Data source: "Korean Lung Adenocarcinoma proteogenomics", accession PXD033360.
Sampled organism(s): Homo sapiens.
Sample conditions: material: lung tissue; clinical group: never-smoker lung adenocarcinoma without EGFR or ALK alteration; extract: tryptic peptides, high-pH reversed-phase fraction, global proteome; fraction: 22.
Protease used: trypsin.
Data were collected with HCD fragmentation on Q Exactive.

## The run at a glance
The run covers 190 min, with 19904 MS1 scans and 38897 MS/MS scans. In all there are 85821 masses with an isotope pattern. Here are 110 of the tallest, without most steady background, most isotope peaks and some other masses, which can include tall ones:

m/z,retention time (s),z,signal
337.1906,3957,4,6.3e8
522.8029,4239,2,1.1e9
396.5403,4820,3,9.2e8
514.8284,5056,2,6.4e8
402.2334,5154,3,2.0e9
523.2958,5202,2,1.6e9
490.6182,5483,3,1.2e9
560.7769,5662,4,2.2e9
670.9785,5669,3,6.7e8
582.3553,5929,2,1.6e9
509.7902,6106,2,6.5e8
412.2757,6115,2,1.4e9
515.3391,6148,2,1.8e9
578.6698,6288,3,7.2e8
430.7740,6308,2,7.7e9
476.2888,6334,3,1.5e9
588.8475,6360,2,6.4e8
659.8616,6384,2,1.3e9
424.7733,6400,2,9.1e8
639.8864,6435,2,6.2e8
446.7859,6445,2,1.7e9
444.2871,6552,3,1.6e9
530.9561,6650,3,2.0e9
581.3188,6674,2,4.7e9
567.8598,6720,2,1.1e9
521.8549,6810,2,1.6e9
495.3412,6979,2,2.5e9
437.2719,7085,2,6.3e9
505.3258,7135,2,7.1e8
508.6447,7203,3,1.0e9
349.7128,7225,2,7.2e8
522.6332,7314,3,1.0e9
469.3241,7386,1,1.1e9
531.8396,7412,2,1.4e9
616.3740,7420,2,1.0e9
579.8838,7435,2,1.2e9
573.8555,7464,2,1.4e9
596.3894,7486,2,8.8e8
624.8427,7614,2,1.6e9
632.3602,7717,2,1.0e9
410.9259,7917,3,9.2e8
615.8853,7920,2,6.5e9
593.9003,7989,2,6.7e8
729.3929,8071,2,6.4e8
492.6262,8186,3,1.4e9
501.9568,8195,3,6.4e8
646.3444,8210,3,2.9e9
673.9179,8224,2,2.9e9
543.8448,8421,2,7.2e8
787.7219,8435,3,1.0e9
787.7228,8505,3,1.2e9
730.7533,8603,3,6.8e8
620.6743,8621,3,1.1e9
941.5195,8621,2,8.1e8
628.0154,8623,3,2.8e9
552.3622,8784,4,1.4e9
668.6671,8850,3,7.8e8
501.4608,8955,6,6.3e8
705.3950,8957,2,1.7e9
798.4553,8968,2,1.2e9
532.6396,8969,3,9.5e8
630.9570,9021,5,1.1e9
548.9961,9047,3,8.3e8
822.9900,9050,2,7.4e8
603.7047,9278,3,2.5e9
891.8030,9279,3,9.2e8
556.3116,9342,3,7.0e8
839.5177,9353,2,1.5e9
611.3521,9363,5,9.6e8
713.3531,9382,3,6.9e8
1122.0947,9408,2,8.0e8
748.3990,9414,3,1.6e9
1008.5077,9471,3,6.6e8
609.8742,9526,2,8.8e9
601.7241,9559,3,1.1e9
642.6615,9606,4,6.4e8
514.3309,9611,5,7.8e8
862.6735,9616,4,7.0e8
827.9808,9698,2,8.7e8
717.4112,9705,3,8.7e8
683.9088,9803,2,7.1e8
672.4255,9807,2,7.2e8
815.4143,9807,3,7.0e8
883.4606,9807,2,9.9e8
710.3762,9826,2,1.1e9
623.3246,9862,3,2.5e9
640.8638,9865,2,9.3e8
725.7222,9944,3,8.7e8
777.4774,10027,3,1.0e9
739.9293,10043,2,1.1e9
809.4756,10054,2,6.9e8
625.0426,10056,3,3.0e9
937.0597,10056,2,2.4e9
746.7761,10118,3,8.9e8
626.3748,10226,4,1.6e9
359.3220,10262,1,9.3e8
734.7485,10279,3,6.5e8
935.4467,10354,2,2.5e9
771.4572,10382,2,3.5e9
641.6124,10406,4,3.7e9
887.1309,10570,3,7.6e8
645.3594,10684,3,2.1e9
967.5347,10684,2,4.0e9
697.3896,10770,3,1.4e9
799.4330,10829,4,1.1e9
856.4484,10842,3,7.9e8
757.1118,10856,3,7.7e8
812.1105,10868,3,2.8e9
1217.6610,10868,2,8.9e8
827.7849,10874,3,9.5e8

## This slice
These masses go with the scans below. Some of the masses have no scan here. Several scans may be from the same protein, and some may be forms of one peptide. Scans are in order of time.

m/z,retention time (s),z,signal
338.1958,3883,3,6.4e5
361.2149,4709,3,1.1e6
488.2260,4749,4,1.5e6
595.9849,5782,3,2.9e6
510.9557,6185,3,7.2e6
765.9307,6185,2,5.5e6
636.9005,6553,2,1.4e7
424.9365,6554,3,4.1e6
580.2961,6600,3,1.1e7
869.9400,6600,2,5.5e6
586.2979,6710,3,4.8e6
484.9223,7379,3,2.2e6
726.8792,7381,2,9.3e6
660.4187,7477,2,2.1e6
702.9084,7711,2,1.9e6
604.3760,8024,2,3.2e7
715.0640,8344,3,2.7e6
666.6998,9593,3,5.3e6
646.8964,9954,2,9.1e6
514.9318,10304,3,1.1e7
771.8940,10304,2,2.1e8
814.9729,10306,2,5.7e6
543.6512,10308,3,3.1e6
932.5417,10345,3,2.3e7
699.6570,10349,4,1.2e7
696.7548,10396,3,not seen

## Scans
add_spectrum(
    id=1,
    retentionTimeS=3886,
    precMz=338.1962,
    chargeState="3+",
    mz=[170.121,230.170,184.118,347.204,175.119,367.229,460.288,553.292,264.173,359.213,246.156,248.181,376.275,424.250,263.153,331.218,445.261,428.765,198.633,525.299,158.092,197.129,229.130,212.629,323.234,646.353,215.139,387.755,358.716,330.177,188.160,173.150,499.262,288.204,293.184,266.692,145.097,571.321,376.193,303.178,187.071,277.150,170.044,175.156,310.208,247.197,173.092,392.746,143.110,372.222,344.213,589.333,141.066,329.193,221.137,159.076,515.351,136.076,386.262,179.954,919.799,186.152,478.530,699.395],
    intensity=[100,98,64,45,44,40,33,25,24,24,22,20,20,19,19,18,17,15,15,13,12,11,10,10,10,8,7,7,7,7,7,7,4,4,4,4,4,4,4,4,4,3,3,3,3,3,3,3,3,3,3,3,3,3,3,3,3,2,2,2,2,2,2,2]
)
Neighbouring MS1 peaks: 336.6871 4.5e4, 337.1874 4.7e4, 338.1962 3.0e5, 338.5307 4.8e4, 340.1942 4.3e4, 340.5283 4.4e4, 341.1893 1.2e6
Identified fragments:
175.119	y1 +R
246.156	y2 +A
347.204	y3 +T
460.288	y4 +L
589.333	y5 +E
646.353	y6 +G
367.229	b1 +[TMT6plex]-H
184.118	b1++
424.250	b2 +G
212.629	b2++
553.292	b3 +E
277.150	b3++
158.092	y1-NH3
229.130	y2-NH3
329.193	y3-H2O
330.177	y3-NH3
571.321	y5-H2O
525.299	a3
145.097	int. TA-CO
159.076	int. GE-CO
173.092	int. TA
187.071	int. GE
197.129	int. LT-H2O
215.139	int. LT
230.170	intact tag
Proposed sequence: [TMT6plex]-HGELTAR (99%)

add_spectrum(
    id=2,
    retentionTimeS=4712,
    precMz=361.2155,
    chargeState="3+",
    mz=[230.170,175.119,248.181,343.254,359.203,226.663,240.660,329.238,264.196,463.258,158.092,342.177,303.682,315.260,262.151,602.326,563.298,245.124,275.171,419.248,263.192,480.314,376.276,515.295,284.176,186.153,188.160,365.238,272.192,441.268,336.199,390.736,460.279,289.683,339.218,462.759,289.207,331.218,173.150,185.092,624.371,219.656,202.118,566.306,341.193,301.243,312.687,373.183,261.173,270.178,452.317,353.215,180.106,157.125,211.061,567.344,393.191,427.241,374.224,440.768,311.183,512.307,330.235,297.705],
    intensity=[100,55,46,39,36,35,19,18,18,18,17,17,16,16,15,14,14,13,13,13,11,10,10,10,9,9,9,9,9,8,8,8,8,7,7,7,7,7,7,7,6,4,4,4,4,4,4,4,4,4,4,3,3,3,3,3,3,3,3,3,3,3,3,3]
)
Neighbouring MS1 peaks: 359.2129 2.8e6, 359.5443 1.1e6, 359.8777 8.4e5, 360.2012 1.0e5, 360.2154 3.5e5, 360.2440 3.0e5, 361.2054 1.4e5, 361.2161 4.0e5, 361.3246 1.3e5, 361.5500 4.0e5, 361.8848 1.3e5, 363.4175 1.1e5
Identified fragments:
175.119	y1 +R
262.151	y2 +S
359.203	y3 +P
180.106	y3++
515.295	y5 +GV
602.326	y6 +S
343.254	b1 +[TMT6plex]-L
480.314	b2 +H
240.660	b2++
567.344	b3 +S
284.176	b3++
624.371	b4 +G
312.687	b4++
158.092	y1-NH3
245.124	y2-NH3
341.193	y3-H2O
342.177	y3-NH3
275.171	b3-H2O++
303.682	b4-H2O++
353.215	b5-H2O++
315.260	a1
452.317	a2
185.092	int. PS
230.170	intact tag
Proposed sequence: [TMT6plex]-LHSGVPSR (99%)

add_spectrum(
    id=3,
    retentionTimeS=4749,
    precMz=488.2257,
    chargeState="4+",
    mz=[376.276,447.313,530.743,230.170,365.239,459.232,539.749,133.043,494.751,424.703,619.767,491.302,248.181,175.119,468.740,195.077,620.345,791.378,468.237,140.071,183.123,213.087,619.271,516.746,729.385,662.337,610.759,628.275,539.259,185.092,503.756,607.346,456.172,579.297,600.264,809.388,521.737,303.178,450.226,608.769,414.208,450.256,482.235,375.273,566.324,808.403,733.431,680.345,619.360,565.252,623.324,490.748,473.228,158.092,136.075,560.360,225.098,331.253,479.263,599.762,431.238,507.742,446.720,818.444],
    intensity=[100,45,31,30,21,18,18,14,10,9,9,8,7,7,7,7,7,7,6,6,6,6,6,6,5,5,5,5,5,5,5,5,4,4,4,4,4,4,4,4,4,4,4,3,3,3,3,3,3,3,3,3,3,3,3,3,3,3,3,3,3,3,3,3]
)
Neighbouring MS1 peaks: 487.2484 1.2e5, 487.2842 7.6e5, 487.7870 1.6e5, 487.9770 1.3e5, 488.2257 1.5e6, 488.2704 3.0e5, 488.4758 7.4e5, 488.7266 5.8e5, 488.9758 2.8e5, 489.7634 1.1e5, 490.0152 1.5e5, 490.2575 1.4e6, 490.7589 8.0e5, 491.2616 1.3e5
Identified fragments:
175.119	y1 +R
303.178	y3 +GA
431.238	y4 +Q
610.759	y10++
566.324	b4
729.385	b5 +Y
158.092	y1-NH3
414.208	y4-NH3
133.043	imm. C(cam)
136.075	imm. Y
230.170	intact tag
Proposed sequence: [TMT6plex]-HAGAYHC[Carbamidomethyl]FSEEQGAR with an M+1 precursor (40%) or something else (60%)

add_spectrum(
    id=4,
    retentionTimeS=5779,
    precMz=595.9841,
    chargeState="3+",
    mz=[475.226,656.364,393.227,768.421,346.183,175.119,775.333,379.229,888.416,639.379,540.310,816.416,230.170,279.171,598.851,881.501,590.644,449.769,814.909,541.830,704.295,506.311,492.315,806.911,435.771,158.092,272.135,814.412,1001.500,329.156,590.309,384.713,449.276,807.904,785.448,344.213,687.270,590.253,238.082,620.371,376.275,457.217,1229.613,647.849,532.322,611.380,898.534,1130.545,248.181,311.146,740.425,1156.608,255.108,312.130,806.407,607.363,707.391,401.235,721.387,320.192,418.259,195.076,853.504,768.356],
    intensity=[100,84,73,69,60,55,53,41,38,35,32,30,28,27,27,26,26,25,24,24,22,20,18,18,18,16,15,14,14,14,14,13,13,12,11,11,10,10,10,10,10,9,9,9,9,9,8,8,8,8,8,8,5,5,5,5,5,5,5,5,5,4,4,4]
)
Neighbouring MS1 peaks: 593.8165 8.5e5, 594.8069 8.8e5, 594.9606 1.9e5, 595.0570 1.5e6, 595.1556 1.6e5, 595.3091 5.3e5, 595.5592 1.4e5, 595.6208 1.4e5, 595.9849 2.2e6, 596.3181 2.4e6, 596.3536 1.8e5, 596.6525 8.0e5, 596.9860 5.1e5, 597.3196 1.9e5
Identified fragments:
175.119	y1 +R
346.183	y3 +GN
475.226	y4 +Q[Deamidated]
590.253	y5 +D
704.295	y6 +N
775.333	y7 +A
888.416	y8 +I
1001.500	y9 +I
1130.545	y10 +E
1229.613	y11 +V
344.213	b1 +[TMT6plex]-N
401.235	b2 +G
279.171	b3++ +R
785.448	b5 +VE
393.227	b5++
898.534	b6 +I
449.769	b6++
506.311	b7++ +I
541.830	b8++ +A
598.851	b9++ +N
656.364	b10++ +D
158.092	y1-NH3
272.135	y2-NH3
329.156	y3-NH3
457.217	y4-H2O
687.270	y6-NH3
540.310	b3-NH3
639.379	b4-NH3
320.192	b4-NH3++
768.421	b5-NH3
384.713	b5-NH3++
881.501	b6-NH3
647.849	b10-NH3++
590.309	parent-NH3+++
230.170	intact tag
590.644	parent-NH3+++ 13C
Proposed sequence: [TMT6plex]-NGRVEIIANDQ[Deamidated]GNR (99%)

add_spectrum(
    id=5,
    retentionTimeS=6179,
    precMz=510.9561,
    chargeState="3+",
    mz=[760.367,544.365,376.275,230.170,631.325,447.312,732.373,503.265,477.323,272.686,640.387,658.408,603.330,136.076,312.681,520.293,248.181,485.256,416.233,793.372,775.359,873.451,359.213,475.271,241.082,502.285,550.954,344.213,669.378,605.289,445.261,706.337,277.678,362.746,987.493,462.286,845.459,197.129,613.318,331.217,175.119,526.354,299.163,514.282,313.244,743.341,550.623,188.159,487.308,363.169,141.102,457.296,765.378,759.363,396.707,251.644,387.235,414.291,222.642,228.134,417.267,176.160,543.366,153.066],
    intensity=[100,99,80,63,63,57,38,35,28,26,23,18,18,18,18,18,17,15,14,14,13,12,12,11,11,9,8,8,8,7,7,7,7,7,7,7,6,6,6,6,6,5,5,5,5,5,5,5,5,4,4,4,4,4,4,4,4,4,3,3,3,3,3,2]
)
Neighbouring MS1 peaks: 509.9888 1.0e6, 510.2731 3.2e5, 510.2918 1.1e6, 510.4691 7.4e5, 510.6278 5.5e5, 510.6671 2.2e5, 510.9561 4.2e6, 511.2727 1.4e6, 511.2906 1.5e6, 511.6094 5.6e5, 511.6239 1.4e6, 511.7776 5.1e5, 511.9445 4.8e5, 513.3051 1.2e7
Identified fragments:
376.275	y1 +K[TMT6plex]
447.312	y2 +A
544.365	y3 +P
272.686	y3++
658.408	y4 +N
359.213	b1 +[TMT6plex]-E
416.233	b2 +G
503.265	b3 +S
631.325	b4 +Q
760.367	b5 +E
873.451	b6 +L
987.493	b7 +N
526.354	y3-H2O
485.256	b3-H2O
613.318	b4-H2O
743.341	b5-NH3
331.217	a1
475.271	a3
603.330	a4
732.373	a5
845.459	a6
228.134	int. LN
230.170	intact tag
Proposed sequence: [TMT6plex]-EGSQELNPAK[TMT6plex] (99%)

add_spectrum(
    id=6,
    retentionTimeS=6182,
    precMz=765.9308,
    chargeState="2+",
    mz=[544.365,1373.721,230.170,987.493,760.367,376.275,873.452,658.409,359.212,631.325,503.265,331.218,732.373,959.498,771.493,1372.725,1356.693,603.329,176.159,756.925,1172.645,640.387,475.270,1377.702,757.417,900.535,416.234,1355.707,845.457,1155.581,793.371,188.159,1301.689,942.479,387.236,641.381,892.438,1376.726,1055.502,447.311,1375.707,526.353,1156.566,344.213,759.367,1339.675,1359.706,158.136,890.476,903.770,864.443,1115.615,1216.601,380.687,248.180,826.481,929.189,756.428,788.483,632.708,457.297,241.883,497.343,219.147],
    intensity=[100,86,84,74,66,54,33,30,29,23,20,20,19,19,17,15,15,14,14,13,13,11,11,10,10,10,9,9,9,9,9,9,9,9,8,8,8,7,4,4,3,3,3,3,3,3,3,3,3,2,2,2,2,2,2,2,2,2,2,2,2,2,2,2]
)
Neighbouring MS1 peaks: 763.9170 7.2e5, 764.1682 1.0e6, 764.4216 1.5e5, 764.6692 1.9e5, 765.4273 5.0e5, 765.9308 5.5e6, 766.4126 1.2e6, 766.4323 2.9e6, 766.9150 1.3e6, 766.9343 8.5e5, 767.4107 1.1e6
The same neutral mass as scan 5, in a different charge state and at about the same time. Recurring here: that scan's b4, b5, b6, b7, y1, y2, y3 and y4.
Identified fragments:
376.275	y1 +K[TMT6plex]
447.311	y2 +A
544.365	y3 +P
658.409	y4 +N
771.493	y5 +L
900.535	y6 +E
1115.615	y8 +SQ
1172.645	y9 +G
359.212	b1 +[TMT6plex]-E
416.234	b2 +G
503.265	b3 +S
631.325	b4 +Q
760.367	b5 +E
873.452	b6 +L
987.493	b7 +N
1155.581	b9 +PA
526.353	y3-H2O
641.381	y4-NH3
331.218	a1
475.270	a3
603.329	a4
732.373	a5
845.457	a6
959.498	a7
756.925	parent-H2O++
757.417	parent-NH3++
230.170	intact tag
Proposed sequence: [TMT6plex]-EGSQELNPAK[TMT6plex] (99%)
Likely also present: [TMT6plex]-NTC[Carbamidomethyl]TSVYTK[TMT6plex]/2 at m/z 766.41, with y3 640.387, b5 793.371, y5 826.481, b6 892.438, b7 1055.502

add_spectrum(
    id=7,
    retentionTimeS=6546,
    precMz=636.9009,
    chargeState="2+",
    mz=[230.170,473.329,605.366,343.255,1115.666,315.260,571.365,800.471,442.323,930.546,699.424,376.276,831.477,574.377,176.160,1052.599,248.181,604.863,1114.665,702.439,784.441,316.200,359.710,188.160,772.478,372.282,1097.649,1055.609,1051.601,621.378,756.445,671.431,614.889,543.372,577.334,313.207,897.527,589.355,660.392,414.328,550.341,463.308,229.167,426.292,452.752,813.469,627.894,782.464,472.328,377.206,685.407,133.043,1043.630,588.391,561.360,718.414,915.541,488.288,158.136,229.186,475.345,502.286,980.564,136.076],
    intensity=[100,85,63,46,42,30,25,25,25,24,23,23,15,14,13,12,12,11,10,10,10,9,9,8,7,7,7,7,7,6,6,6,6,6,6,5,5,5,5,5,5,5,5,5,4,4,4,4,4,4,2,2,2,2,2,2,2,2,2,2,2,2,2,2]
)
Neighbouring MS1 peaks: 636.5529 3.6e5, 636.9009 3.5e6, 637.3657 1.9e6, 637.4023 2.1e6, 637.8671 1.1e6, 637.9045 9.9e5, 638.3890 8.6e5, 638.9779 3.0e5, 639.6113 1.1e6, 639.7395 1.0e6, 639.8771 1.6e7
Identified fragments:
376.276	y1 +K[TMT6plex]
473.329	y2 +P
574.377	y3 +T
702.439	y4 +Q
831.477	y5 +E
930.546	y6 +V
343.255	b1 +[TMT6plex]-I
442.323	b2 +V
571.365	b3 +E
699.424	b4 +Q
800.471	b5 +T
897.527	b6 +P
685.407	y4-NH3
813.469	y5-H2O
782.464	b5-H2O
315.260	a1
414.328	a2
543.372	a3
671.431	a4
772.478	a5
627.894	parent-H2O++
230.170	intact tag
Proposed sequence: [TMT6plex]-IVEQTPK[TMT6plex] (99%)

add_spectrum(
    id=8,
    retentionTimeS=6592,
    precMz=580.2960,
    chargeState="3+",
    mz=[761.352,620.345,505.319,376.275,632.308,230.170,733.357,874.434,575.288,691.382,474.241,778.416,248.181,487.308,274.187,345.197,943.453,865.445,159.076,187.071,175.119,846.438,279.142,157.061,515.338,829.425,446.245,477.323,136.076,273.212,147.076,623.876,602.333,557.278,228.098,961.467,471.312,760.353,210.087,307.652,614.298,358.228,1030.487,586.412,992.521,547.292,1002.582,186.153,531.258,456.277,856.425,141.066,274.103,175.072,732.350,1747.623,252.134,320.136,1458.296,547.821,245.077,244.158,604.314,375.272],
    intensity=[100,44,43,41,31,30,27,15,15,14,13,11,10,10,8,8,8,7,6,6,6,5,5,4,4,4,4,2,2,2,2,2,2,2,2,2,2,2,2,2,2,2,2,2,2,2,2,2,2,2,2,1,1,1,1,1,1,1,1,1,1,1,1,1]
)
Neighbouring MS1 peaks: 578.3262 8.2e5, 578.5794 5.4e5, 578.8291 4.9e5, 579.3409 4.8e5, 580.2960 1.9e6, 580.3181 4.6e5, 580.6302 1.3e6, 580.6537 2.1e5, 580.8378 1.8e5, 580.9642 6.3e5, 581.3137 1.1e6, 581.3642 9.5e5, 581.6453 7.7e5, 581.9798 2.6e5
Identified fragments:
376.275	y1 +K[TMT6plex]
505.319	y2 +E
620.345	y3 +D
691.382	y4 +A
778.416	y5 +S
865.445	y6 +S
345.197	b1 +[TMT6plex]-D
474.241	b2 +E
575.288	b3 +T
632.308	b4 +G
761.352	b5 +E
874.434	b6 +L
961.467	b7 +S
487.308	y2-H2O
244.158	y2-H2O++
602.333	y3-H2O
557.278	b3-H2O
614.298	b4-H2O
856.425	b6-H2O
943.453	b7-H2O
1030.487	b8-H2O
446.245	a2
547.292	a3
604.314	a4
733.357	a5
846.438	a6
141.066	int. TG-H2O
147.076	int. SS-CO
157.061	int. SS-H2O
159.076	int. TG
175.072	int. SS
187.071	int. GE
245.077	int. DE
274.103	int. SAD
230.170	intact tag
Proposed sequence: [TMT6plex]-DETGELSSADEK[TMT6plex] (99%)

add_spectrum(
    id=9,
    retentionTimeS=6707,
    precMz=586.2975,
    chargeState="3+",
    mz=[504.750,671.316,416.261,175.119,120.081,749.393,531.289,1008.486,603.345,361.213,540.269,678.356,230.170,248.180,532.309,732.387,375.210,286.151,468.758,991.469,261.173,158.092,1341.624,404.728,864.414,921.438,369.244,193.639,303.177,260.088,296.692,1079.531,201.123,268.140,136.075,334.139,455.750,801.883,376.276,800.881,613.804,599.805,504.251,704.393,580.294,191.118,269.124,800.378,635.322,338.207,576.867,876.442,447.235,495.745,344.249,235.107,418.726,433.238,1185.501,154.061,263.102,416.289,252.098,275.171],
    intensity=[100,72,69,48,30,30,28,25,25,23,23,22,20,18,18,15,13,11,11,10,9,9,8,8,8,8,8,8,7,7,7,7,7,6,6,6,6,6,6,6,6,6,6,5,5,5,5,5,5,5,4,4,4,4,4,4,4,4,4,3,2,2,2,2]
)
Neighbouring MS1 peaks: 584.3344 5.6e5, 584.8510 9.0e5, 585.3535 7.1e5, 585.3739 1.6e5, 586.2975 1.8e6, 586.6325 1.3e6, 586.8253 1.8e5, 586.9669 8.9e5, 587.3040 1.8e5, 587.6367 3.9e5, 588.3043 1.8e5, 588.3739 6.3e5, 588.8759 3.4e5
Identified fragments:
175.119	y1 +R
303.177	y2 +Q
416.261	y3 +I
531.289	y4 +D
678.356	y5 +F
749.393	y6 +A
864.414	y7 +D
921.438	y8 +G
193.639	b1++ +[TMT6plex]-R
275.171	b2++ +Y
375.210	b4++ +AE
418.726	b5++ +S
447.235	b6++ +G
1008.486	b7 +D
504.750	b7++
1079.531	b8 +A
540.269	b8++
613.804	b9++ +F
1341.624	b10 +D
671.316	b10++
158.092	y1-NH3
286.151	y2-NH3
532.309	b2-NH3
603.345	b3-NH3
732.387	b4-NH3
876.442	b6-NH3
991.469	b7-NH3
495.745	b7-H2O++
580.294	parent-H2O+++
235.107	int. YA
260.088	int. SGD
263.102	int. FD
334.139	int. DAF
120.081	imm. F
136.075	imm. Y
230.170	intact tag
Proposed sequence: [TMT6plex]-RYAESGDAFDIQR (99%)

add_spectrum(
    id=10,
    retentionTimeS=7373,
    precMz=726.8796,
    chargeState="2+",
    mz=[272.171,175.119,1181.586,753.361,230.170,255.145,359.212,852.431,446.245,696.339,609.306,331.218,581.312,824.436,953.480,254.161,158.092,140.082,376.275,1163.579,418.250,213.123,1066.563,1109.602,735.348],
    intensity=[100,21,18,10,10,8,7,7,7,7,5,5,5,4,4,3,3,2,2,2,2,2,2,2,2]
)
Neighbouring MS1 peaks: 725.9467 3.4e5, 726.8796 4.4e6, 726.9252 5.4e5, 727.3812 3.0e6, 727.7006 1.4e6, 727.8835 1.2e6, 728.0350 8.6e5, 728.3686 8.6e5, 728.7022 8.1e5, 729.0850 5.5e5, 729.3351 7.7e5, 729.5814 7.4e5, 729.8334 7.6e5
Identified fragments:
175.119	y1 +R
272.171	y2 +P
359.212	b1 +[TMT6plex]-E
446.245	b2 +S
609.306	b3 +Y
696.339	b4 +S
753.361	b5 +G
852.431	b6 +V
953.480	b7 +T
1066.563	b8 +L
1181.586	b9 +D
158.092	y1-NH3
254.161	y2-H2O
255.145	y2-NH3
735.348	b5-H2O
1163.579	b9-H2O
331.218	a1
418.250	a2
581.312	a3
824.436	a6
230.170	intact tag
Proposed sequence: [TMT6plex]-ESYSGVTLDPR (99%)

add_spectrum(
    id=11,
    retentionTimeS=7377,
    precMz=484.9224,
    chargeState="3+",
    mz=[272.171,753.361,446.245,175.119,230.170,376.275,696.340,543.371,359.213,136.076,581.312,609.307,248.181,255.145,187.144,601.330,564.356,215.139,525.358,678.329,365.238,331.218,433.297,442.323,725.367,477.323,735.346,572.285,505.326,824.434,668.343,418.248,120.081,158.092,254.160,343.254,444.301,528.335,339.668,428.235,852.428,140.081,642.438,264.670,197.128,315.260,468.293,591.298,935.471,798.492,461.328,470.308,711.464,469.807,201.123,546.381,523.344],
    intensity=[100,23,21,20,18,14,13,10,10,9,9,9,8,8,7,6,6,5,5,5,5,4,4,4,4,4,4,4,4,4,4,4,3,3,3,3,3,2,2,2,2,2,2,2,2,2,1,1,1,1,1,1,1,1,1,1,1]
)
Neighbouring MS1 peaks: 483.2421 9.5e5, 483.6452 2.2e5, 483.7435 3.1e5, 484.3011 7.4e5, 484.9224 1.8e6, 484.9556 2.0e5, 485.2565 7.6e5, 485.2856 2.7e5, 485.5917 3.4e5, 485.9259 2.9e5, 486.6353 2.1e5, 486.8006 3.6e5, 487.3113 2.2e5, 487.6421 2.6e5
Same neutral mass as scan 10, at another charge and at about the same time. The peaks in common include that scan's b1, b2, b3, b4, b5, b6, y1 and y2.
Identified fragments:
175.119	y1 +R
272.171	y2 +P
601.330	y5 +TLD
359.213	b1 +[TMT6plex]-E
446.245	b2 +S
609.307	b3 +Y
696.340	b4 +S
753.361	b5 +G
852.428	b6 +V
158.092	y1-NH3
254.160	y2-H2O
255.145	y2-NH3
428.235	b2-H2O
591.298	b3-H2O
678.329	b4-H2O
735.346	b5-H2O
935.471	b7-H2O
331.218	a1
418.248	a2
581.312	a3
668.343	a4
725.367	a5
824.434	a6
187.144	int. TL-CO
197.128	int. TL-H2O
201.123	int. VT
215.139	int. TL
136.076	imm. Y
230.170	intact tag
Proposed sequence: [TMT6plex]-ESYSGVTLDPR (99%)

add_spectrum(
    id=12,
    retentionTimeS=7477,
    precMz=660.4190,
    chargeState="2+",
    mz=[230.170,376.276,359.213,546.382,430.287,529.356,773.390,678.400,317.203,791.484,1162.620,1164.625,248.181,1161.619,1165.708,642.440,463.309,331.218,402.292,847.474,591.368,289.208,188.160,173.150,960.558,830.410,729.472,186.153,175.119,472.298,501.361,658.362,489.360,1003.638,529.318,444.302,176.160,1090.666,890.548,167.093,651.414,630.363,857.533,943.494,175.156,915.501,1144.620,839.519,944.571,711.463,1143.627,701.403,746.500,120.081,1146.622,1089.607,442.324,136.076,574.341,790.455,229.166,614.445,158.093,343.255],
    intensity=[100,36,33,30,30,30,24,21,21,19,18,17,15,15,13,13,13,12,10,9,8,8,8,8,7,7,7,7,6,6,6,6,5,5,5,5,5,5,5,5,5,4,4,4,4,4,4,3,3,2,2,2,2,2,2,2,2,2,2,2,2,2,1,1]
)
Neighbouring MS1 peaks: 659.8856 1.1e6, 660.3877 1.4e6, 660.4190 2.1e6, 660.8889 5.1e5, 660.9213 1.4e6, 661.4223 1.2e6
Identified fragments:
376.276	y1 +K[TMT6plex]
463.309	y2 +S
591.368	y3 +Q
678.400	y4 +S
791.484	y5 +L
890.548	y6 +V
1003.638	y7 +L
317.203	b1 +[TMT6plex]-S
430.287	b2 +L
529.356	b3 +V
642.440	b4 +L
729.472	b5 +S
857.533	b6 +Q
944.571	b7 +S
574.341	y3-NH3
711.463	b5-H2O
839.519	b6-H2O
289.208	a1
402.292	a2
501.361	a3
614.445	a4
651.414	parent-H2O++
230.170	intact tag
Proposed sequence: [TMT6plex]-SLVLSQSK[TMT6plex] (99%)

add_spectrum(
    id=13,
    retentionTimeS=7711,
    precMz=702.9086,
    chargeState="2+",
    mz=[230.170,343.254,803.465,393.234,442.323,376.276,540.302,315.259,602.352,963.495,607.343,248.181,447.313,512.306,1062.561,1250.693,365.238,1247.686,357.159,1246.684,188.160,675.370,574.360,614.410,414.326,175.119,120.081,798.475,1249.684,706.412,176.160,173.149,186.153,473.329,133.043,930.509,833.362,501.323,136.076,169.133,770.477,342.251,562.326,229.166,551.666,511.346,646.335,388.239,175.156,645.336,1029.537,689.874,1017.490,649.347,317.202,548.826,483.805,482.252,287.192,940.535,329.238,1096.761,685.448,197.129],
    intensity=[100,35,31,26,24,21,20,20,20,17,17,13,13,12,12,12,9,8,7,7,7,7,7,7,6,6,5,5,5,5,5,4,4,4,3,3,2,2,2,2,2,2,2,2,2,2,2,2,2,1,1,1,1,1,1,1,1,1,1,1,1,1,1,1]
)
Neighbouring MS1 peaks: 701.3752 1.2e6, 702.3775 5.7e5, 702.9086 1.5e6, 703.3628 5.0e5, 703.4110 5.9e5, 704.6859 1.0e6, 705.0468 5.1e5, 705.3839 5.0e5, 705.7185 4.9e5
Identified fragments:
376.276	y1 +K[TMT6plex]
447.313	y2 +A
607.343	y3 +C[Carbamidomethyl]
706.412	y4 +V
803.465	y5 +P
963.495	y6 +C[Carbamidomethyl]
482.252	y6++
1062.561	y7 +V
343.254	b1 +[TMT6plex]-L
442.323	b2 +V
602.352	b3 +C[Carbamidomethyl]
798.475	b5 +PV
1029.537	b7 +C[Carbamidomethyl]A
315.259	a1
414.326	a2
574.360	a3
770.477	a5
169.133	int. PV-CO
197.129	int. PV
357.159	int. VC[Carbamidomethyl]P
133.043	imm. C(cam)
230.170	intact tag
Proposed sequence: [TMT6plex]-LVC[Carbamidomethyl]PVC[Carbamidomethyl]AK[TMT6plex] (99%)

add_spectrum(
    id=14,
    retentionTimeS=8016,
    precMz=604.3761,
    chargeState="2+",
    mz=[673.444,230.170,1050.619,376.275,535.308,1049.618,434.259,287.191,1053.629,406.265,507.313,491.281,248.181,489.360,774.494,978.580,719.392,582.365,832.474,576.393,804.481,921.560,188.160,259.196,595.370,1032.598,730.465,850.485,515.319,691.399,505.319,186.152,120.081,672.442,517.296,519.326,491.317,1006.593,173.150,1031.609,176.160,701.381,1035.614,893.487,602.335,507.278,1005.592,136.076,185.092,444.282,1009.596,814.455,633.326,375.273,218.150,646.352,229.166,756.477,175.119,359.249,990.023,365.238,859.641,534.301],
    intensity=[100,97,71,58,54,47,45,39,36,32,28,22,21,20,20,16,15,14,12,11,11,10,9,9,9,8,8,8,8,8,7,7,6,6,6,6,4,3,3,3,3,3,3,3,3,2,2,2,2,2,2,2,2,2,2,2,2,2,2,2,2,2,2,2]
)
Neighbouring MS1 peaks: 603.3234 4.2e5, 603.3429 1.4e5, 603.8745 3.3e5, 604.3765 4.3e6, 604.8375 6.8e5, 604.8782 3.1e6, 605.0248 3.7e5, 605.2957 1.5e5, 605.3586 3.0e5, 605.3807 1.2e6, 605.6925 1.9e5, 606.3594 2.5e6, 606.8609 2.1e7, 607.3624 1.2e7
Identified fragments:
376.275	y1 +K[TMT6plex]
489.360	y2 +L
576.393	y3 +S
673.444	y4 +P
774.494	y5 +T
921.560	y6 +F
287.191	b1 +[TMT6plex]-G
434.259	b2 +F
535.308	b3 +T
719.392	b5 +PS
832.474	b6 +L
359.249	y1-NH3
756.477	y5-H2O
517.296	b3-H2O
701.381	b5-H2O
259.196	a1
406.265	a2
507.313	a3
691.399	a5
804.481	a6
595.370	parent-H2O++
185.092	int. PS
120.081	imm. F
230.170	intact tag
Proposed sequence: [TMT6plex]-GFTPSLK[TMT6plex] (99%)

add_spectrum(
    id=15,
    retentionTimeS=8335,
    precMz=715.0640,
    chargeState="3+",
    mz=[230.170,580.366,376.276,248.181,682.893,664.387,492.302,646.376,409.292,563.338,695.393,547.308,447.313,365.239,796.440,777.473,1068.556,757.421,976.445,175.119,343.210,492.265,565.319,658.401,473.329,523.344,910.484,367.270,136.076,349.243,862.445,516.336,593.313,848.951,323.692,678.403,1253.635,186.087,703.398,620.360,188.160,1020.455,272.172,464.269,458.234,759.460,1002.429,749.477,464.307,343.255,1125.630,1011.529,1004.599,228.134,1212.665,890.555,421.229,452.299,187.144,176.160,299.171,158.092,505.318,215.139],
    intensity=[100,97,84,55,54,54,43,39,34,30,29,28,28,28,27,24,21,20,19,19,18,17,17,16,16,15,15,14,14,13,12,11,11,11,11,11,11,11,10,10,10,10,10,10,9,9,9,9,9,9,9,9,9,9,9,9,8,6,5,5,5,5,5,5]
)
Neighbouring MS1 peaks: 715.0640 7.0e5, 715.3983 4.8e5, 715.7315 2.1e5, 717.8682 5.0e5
Identified fragments:
376.276	y1 +K[TMT6plex]
523.344	y2 +F
580.366	y3 +G
695.393	y4 +D
796.440	y5 +T
910.484	y6 +N
1011.529	y7 +T
1068.556	y8 +G
1253.635	y10 +NA
492.302	b2 +[TMT6plex]-VY
563.338	b3 +A
664.387	b4 +T
777.473	b5 +I
890.555	b6 +L
1004.599	b7 +N
646.376	b4-H2O
759.460	b5-H2O
464.307	a2
749.477	a5
158.092	int. NA-CO
186.087	int. NA
187.144	int. TI-CO
215.139	int. TI
228.134	int. LN
299.171	int. LNA
136.076	imm. Y
230.170	intact tag
Proposed sequence: [TMT6plex]-VYATILNAGTNTDGFK[TMT6plex] (99%)

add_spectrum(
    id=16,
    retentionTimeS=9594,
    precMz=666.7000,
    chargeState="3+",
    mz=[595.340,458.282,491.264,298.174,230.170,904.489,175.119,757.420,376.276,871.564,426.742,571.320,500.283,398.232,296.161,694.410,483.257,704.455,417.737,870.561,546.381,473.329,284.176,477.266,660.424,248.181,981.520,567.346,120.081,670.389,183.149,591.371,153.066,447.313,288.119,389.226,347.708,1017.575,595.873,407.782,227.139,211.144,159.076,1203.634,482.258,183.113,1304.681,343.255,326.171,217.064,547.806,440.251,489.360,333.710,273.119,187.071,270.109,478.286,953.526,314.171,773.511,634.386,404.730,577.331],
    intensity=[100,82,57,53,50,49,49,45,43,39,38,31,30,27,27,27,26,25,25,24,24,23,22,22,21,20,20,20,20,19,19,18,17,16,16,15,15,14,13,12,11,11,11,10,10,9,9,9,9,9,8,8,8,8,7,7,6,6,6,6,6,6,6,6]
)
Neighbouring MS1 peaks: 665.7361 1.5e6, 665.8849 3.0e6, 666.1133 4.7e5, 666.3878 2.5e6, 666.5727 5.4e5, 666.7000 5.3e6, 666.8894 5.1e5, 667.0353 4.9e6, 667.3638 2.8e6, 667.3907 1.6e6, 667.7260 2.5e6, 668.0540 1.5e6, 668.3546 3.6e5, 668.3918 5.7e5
Identified fragments:
175.119	y1 +R
500.283	y4 +PLD
571.320	y5 +A
670.389	y6 +V
757.420	y7 +S
904.489	y8 +F
1017.575	y9 +I
1203.634	y11 +GE
1304.681	y12 +T
343.255	b1 +[TMT6plex]-I
458.282	b2 +D
595.340	b3 +H
298.174	b3++
694.410	b4 +V
347.708	b4++
398.232	b5++ +T
426.742	b6++ +G
981.520	b7 +E
491.264	b7++
547.806	b8++ +I
273.119	y2-NH3
483.257	y4-NH3
577.331	b3-H2O
389.226	b5-H2O++
417.737	b6-H2O++
482.258	b7-H2O++
567.346	a3
953.526	a7
159.076	int. TG
183.149	int. PL-CO
187.071	int. GE
211.144	int. PL
270.109	int. TGE-H2O
288.119	int. TGE
326.171	int. PLD
120.081	imm. F
230.170	intact tag
Proposed sequence: [TMT6plex]-IDHVTGEIFSVAPLDR (99%)

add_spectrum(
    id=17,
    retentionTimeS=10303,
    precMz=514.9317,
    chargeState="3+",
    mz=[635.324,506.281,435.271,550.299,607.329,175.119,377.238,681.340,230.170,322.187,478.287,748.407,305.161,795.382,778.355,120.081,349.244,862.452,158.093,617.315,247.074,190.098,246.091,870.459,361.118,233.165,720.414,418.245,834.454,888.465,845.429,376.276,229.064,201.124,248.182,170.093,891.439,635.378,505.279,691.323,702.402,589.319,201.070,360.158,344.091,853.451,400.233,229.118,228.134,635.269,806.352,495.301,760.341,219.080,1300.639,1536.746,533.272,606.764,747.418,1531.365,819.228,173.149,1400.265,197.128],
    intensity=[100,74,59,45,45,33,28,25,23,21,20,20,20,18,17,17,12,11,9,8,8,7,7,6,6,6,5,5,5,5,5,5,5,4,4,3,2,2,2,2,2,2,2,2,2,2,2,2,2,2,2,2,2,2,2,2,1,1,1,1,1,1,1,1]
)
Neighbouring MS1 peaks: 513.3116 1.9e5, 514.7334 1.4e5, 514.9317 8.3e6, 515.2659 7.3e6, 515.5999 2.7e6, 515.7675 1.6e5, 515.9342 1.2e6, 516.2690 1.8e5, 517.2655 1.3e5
Identified fragments:
175.119	y1 +R
322.187	y2 +F
435.271	y3 +L
550.299	y4 +D
681.340	y5 +M
795.382	y6 +N
377.238	b1 +[TMT6plex]-F
506.281	b2 +E
635.324	b3 +E
748.407	b4 +L
862.452	b5 +N
158.093	y1-NH3
305.161	y2-NH3
418.245	y3-NH3
533.272	y4-NH3
778.355	y6-NH3
891.439	y7-NH3
617.315	b3-H2O
845.429	b5-NH3
349.244	a1
478.287	a2
607.329	a3
720.414	a4
834.454	a5
201.124	int. DL-CO
219.080	int. MD-CO
228.134	int. LN
229.118	int. DL
246.091	int. NM
247.074	int. MD
360.158	int. MDL
361.118	int. NMD
120.081	imm. F
230.170	intact tag
Proposed sequence: [TMT6plex]-FEELNMDLFR (99%)

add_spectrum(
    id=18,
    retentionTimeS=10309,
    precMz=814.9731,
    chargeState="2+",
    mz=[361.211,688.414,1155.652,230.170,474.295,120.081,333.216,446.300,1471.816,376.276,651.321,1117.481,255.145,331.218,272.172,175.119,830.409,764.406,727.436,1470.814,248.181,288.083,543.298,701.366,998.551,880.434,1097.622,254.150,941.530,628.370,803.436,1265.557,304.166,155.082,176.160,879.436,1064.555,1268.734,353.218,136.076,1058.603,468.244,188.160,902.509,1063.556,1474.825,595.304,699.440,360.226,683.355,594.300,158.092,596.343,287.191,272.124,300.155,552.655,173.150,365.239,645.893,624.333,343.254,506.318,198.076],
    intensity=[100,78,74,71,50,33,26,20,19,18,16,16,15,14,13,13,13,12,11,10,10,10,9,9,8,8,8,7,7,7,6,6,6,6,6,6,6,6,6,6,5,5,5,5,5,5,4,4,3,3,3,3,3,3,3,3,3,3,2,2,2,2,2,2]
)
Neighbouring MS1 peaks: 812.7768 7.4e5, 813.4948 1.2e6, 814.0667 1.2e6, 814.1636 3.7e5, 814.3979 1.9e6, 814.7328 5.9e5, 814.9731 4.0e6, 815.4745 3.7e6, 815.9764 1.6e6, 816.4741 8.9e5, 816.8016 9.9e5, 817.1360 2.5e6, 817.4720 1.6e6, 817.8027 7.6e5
Identified fragments:
175.119	y1 +R
272.172	y2 +P
688.414	y6
803.436	y7 +D
902.509	y8 +V
1058.603	y10 +GV
1155.652	y11 +P
1268.734	y12 +I
361.211	b1 +[TMT6plex]-M
474.295	b2 +I
628.370	b4 +PG
727.436	b5 +V
941.530	b7 +VD
998.551	b8 +G
1097.622	b9 +V
158.092	y1-NH3
255.145	y2-NH3
333.216	a1
446.300	a2
699.440	a5
155.082	int. PG
254.150	int. PGV
272.124	int. VDG
304.166	int. GVF
353.218	int. PGVV
360.226	int. VFL
468.244	int. PGVVD
120.081	imm. F
230.170	intact tag
Proposed sequence: [TMT6plex]-MIPGVVDGVFLPR (99%)

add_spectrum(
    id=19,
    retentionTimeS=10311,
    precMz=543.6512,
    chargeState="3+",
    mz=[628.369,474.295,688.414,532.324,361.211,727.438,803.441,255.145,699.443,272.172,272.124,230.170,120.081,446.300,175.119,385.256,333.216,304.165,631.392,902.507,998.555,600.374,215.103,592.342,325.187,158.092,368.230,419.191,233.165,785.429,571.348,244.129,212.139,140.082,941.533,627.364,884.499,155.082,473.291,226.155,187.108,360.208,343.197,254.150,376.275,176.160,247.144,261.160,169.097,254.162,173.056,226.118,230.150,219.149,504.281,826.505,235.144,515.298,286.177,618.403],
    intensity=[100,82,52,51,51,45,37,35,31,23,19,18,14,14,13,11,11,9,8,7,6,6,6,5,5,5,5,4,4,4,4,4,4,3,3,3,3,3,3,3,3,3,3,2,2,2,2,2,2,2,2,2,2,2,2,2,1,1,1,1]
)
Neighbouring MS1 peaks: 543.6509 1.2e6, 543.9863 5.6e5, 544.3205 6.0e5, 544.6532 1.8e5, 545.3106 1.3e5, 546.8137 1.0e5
The same neutral mass as scan 18, at another charge and at about the same time. Recurring here: that scan's b5, b7, b8, y1, y2, y6, y7 and y8.
Identified fragments:
175.119	y1 +R
272.172	y2 +P
385.256	y3 +L
532.324	y4 +F
631.392	y5 +V
688.414	y6 +G
803.441	y7 +D
902.507	y8 +V
361.211	b1 +[TMT6plex]-M
474.295	b2 +I
571.348	b3 +P
628.369	b4 +G
727.438	b5 +V
826.505	b6 +V
941.533	b7 +D
998.555	b8 +G
158.092	y1-NH3
254.162	y2-H2O
255.145	y2-NH3
368.230	y3-NH3
515.298	y4-NH3
785.429	y7-H2O
884.499	y8-H2O
333.216	a1
446.300	a2
600.374	a4
699.443	a5
155.082	int. PG
173.056	int. DG
187.108	int. VD-CO
215.103	int. VD
219.149	int. VF-CO
233.165	int. FL-CO
247.144	int. VF
254.150	int. PGV
261.160	int. FL
272.124	int. VDG
304.165	int. GVF
419.191	int. DGVF
120.081	imm. F
230.170	intact tag
Proposed sequence: [TMT6plex]-MIPGVVDGVFLPR (99%)

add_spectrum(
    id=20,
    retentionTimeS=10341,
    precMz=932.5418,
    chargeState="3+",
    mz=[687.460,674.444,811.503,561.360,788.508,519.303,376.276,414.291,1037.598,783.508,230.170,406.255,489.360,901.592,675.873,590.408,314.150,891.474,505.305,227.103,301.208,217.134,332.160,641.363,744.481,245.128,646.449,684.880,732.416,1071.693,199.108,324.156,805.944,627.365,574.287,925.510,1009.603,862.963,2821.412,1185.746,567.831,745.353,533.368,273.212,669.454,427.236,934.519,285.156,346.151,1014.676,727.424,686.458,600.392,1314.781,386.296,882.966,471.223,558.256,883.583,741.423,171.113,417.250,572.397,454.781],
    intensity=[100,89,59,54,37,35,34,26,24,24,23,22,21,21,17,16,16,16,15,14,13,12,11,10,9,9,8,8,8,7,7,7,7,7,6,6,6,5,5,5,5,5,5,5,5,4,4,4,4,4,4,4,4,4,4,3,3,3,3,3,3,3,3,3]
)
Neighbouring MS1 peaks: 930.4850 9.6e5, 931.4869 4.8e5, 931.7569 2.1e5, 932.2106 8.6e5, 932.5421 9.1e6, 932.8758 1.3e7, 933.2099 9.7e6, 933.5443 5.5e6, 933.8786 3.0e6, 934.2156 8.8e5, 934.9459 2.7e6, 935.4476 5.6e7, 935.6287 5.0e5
Identified fragments:
376.276	y1 +K[TMT6plex]
489.360	y2 +L
590.408	y3 +T
687.460	y4 +P
788.508	y5 +T
901.592	y6 +L
1014.676	y7 +L
1071.693	y8 +G
1185.746	y9 +N
1314.781	y10 +E
301.208	b1 +[TMT6plex]-A
414.291	b2 +I
561.360	b3 +F
674.444	b4 +L
811.503	b5 +H
406.255	b5++
454.781	b6++ +P
1037.598	b7 +E
519.303	b7++
567.831	b8++ +P
641.363	b9++ +F
684.880	b10++ +S
741.423	b11++ +I
805.944	b12++ +E
862.963	b13++ +N
891.474	b14++ +G
572.397	y3-H2O
669.454	y4-H2O
883.583	y6-H2O
675.873	b10-H2O++
732.416	b11-H2O++
882.966	b14-NH3++
273.212	a1
386.296	a2
533.368	a3
646.449	a4
783.508	a5
1009.603	a7
171.113	int. GL
199.108	int. TP
217.134	int. PF-CO
227.103	int. PE
245.128	int. PF
285.156	int. NGL
314.150	int. PFS-H2O
324.156	int. PEP
332.160	int. PFS
471.223	int. PEPF
558.256	int. PEPFS
574.287	int. PFSIE
230.170	intact tag
Proposed sequence: [TMT6plex]-AIFLHPEPFSIENGLLTPTLK[TMT6plex] (99%)

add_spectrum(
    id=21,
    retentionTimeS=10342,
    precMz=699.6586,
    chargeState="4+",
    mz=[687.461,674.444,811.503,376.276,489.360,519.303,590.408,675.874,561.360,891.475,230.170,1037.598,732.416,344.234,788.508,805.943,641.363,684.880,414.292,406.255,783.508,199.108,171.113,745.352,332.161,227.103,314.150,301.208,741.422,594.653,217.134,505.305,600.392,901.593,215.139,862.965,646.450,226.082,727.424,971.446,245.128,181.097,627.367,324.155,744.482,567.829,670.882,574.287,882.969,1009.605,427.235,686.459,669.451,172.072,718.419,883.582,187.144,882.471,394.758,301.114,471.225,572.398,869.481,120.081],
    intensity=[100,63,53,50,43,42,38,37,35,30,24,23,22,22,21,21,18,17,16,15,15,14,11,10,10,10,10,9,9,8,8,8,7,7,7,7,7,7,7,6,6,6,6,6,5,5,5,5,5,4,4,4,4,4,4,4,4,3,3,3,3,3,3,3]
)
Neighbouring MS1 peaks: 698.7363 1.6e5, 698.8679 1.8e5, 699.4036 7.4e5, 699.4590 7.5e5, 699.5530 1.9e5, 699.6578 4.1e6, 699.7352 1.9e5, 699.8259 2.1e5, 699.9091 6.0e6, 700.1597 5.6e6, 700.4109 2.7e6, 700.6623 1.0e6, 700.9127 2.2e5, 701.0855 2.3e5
The same neutral mass as scan 20, in a different charge state and at about the same time. The peaks in common include that scan's b13++, b14++, y1, y2, y3, y4, y5 and y6.
Identified fragments:
376.276	y1 +K[TMT6plex]
489.360	y2 +L
590.408	y3 +T
687.461	y4 +P
344.234	y4++
788.508	y5 +T
394.758	y5++
901.593	y6 +L
301.208	b1 +[TMT6plex]-A
414.292	b2 +I
561.360	b3 +F
674.444	b4 +L
811.503	b5 +H
406.255	b5++
1037.598	b7 +PE
519.303	b7++
567.829	b8++ +P
641.363	b9++ +F
684.880	b10++ +S
741.422	b11++ +I
805.943	b12++ +E
862.965	b13++ +N
891.475	b14++ +G
572.398	y3-H2O
669.451	y4-H2O
883.582	y6-H2O
675.874	b10-H2O++
732.416	b11-H2O++
882.471	b14-H2O++
882.969	b14-NH3++
646.450	a4
783.508	a5
1009.605	a7
171.113	int. GL
172.072	int. NG
181.097	int. TP-H2O
187.144	int. LT-CO
199.108	int. TP
215.139	int. LT
217.134	int. PF-CO
227.103	int. PE
245.128	int. PF
301.114	int. ENG
314.150	int. PFS-H2O
324.155	int. PEP
332.161	int. PFS
471.225	int. PEPF
574.287	int. PFSIE
120.081	imm. F
230.170	intact tag
Proposed sequence: [TMT6plex]-AIFLHPEPFSIENGLLTPTLK[TMT6plex] (99%)

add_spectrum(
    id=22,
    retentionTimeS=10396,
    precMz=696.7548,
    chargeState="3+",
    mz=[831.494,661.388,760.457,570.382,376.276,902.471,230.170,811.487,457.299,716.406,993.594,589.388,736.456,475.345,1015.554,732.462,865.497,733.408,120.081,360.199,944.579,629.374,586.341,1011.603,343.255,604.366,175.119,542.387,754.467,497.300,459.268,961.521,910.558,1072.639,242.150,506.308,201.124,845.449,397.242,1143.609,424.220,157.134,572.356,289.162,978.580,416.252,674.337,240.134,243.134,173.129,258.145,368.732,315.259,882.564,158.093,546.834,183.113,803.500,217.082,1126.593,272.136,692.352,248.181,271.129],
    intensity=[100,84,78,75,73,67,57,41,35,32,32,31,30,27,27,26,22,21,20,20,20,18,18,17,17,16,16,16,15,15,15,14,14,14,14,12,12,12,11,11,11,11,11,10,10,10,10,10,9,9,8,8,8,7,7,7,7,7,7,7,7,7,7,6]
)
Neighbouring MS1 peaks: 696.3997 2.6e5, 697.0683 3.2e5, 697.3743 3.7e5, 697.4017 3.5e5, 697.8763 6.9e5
Identified fragments:
376.276	y1 +K[TMT6plex]
475.345	y2 +V
589.388	y3 +N
736.456	y4 +F
368.732	y4++
865.497	y5 +E
978.580	y6 +L
343.255	b1 +[TMT6plex]-L
457.299	b2 +N
570.382	b3 +L
754.467	b5 +PS
811.487	b6 +G
910.558	b7 +V
1011.603	b8 +T
572.356	y3-NH3
993.594	b8-H2O
315.259	a1
542.387	a3
882.564	a7
240.134	int. GVT-H2O
258.145	int. GVT
120.081	imm. F
230.170	intact tag
Proposed sequence: [TMT6plex]-LNLPSGVTVLEFNVK[TMT6plex] (99%)

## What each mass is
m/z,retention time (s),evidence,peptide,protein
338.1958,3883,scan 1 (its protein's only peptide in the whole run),[TMT6plex]-HGELTAR,GPSM1 (rests on one peptide)
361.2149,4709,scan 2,[TMT6plex]-LHSGVPSR,-
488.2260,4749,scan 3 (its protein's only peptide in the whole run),[TMT6plex]-HAGAYHC[Carbamidomethyl]FSEEQGAR with an M+1 precursor (only a guess),"SEMA4C, if the peptide is right (rests on one peptide)"
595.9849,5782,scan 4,[TMT6plex]-NGRVEIIANDQ[Deamidated]GNR,HSPA5
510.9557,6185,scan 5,[TMT6plex]-EGSQELNPAK[TMT6plex],CDH17
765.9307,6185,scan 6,[TMT6plex]-EGSQELNPAK[TMT6plex],CDH17
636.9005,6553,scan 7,[TMT6plex]-IVEQTPK[TMT6plex],CDH17
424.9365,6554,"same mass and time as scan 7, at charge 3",[TMT6plex]-IVEQTPK[TMT6plex],CDH17
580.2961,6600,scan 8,[TMT6plex]-DETGELSSADEK[TMT6plex],UPF1
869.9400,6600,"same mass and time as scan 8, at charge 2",[TMT6plex]-DETGELSSADEK[TMT6plex],UPF1
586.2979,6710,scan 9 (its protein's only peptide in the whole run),[TMT6plex]-RYAESGDAFDIQR,TBXAS1 (rests on one peptide)
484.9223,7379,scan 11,[TMT6plex]-ESYSGVTLDPR,C5
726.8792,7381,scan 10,[TMT6plex]-ESYSGVTLDPR,C5
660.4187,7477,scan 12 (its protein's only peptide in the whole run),[TMT6plex]-SLVLSQSK[TMT6plex],SEMA4C (rests on one peptide)
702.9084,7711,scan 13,[TMT6plex]-LVC[Carbamidomethyl]PVC[Carbamidomethyl]AK[TMT6plex],USP19
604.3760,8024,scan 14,[TMT6plex]-GFTPSLK[TMT6plex],ACSL5
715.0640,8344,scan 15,[TMT6plex]-VYATILNAGTNTDGFK[TMT6plex],FASN
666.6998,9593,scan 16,[TMT6plex]-IDHVTGEIFSVAPLDR,CDH17
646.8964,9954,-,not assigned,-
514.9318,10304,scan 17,[TMT6plex]-FEELNMDLFR,HSPA5
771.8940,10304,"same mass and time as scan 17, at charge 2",[TMT6plex]-FEELNMDLFR,HSPA5
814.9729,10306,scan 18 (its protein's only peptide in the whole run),[TMT6plex]-MIPGVVDGVFLPR,CES2 (rests on one peptide)
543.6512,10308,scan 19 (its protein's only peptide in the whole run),[TMT6plex]-MIPGVVDGVFLPR,CES2 (rests on one peptide)
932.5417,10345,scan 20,[TMT6plex]-AIFLHPEPFSIENGLLTPTLK[TMT6plex],ACSL5
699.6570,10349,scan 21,[TMT6plex]-AIFLHPEPFSIENGLLTPTLK[TMT6plex],ACSL5
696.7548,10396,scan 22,[TMT6plex]-LNLPSGVTVLEFNVK[TMT6plex],C5

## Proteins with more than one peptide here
- Scans 4 and 17: 2 peptides of Endoplasmic reticulum chaperone BiP (HSPA5, P11021). These scans cover residues 47-60 and 327-336 of its 654 residues.
- Scans 5, 6, 7 and 16: 3 peptides of Cadherin-17 (CDH17, Q12864). These scans cover residues 194-203, 381-387 and 612-627 of its 832 residues.
- Scans 10, 11 and 22: 2 peptides of Complement C5 (C5, P01031). These scans cover residues 422-436 and 937-947 of its 1676 residues.
- Scans 14, 20 and 21: 2 peptides of Long-chain-fatty-acid--CoA ligase 5 (ACSL5, Q9ULC5). These scans cover residues 201-207 and 640-660 of its 683 residues.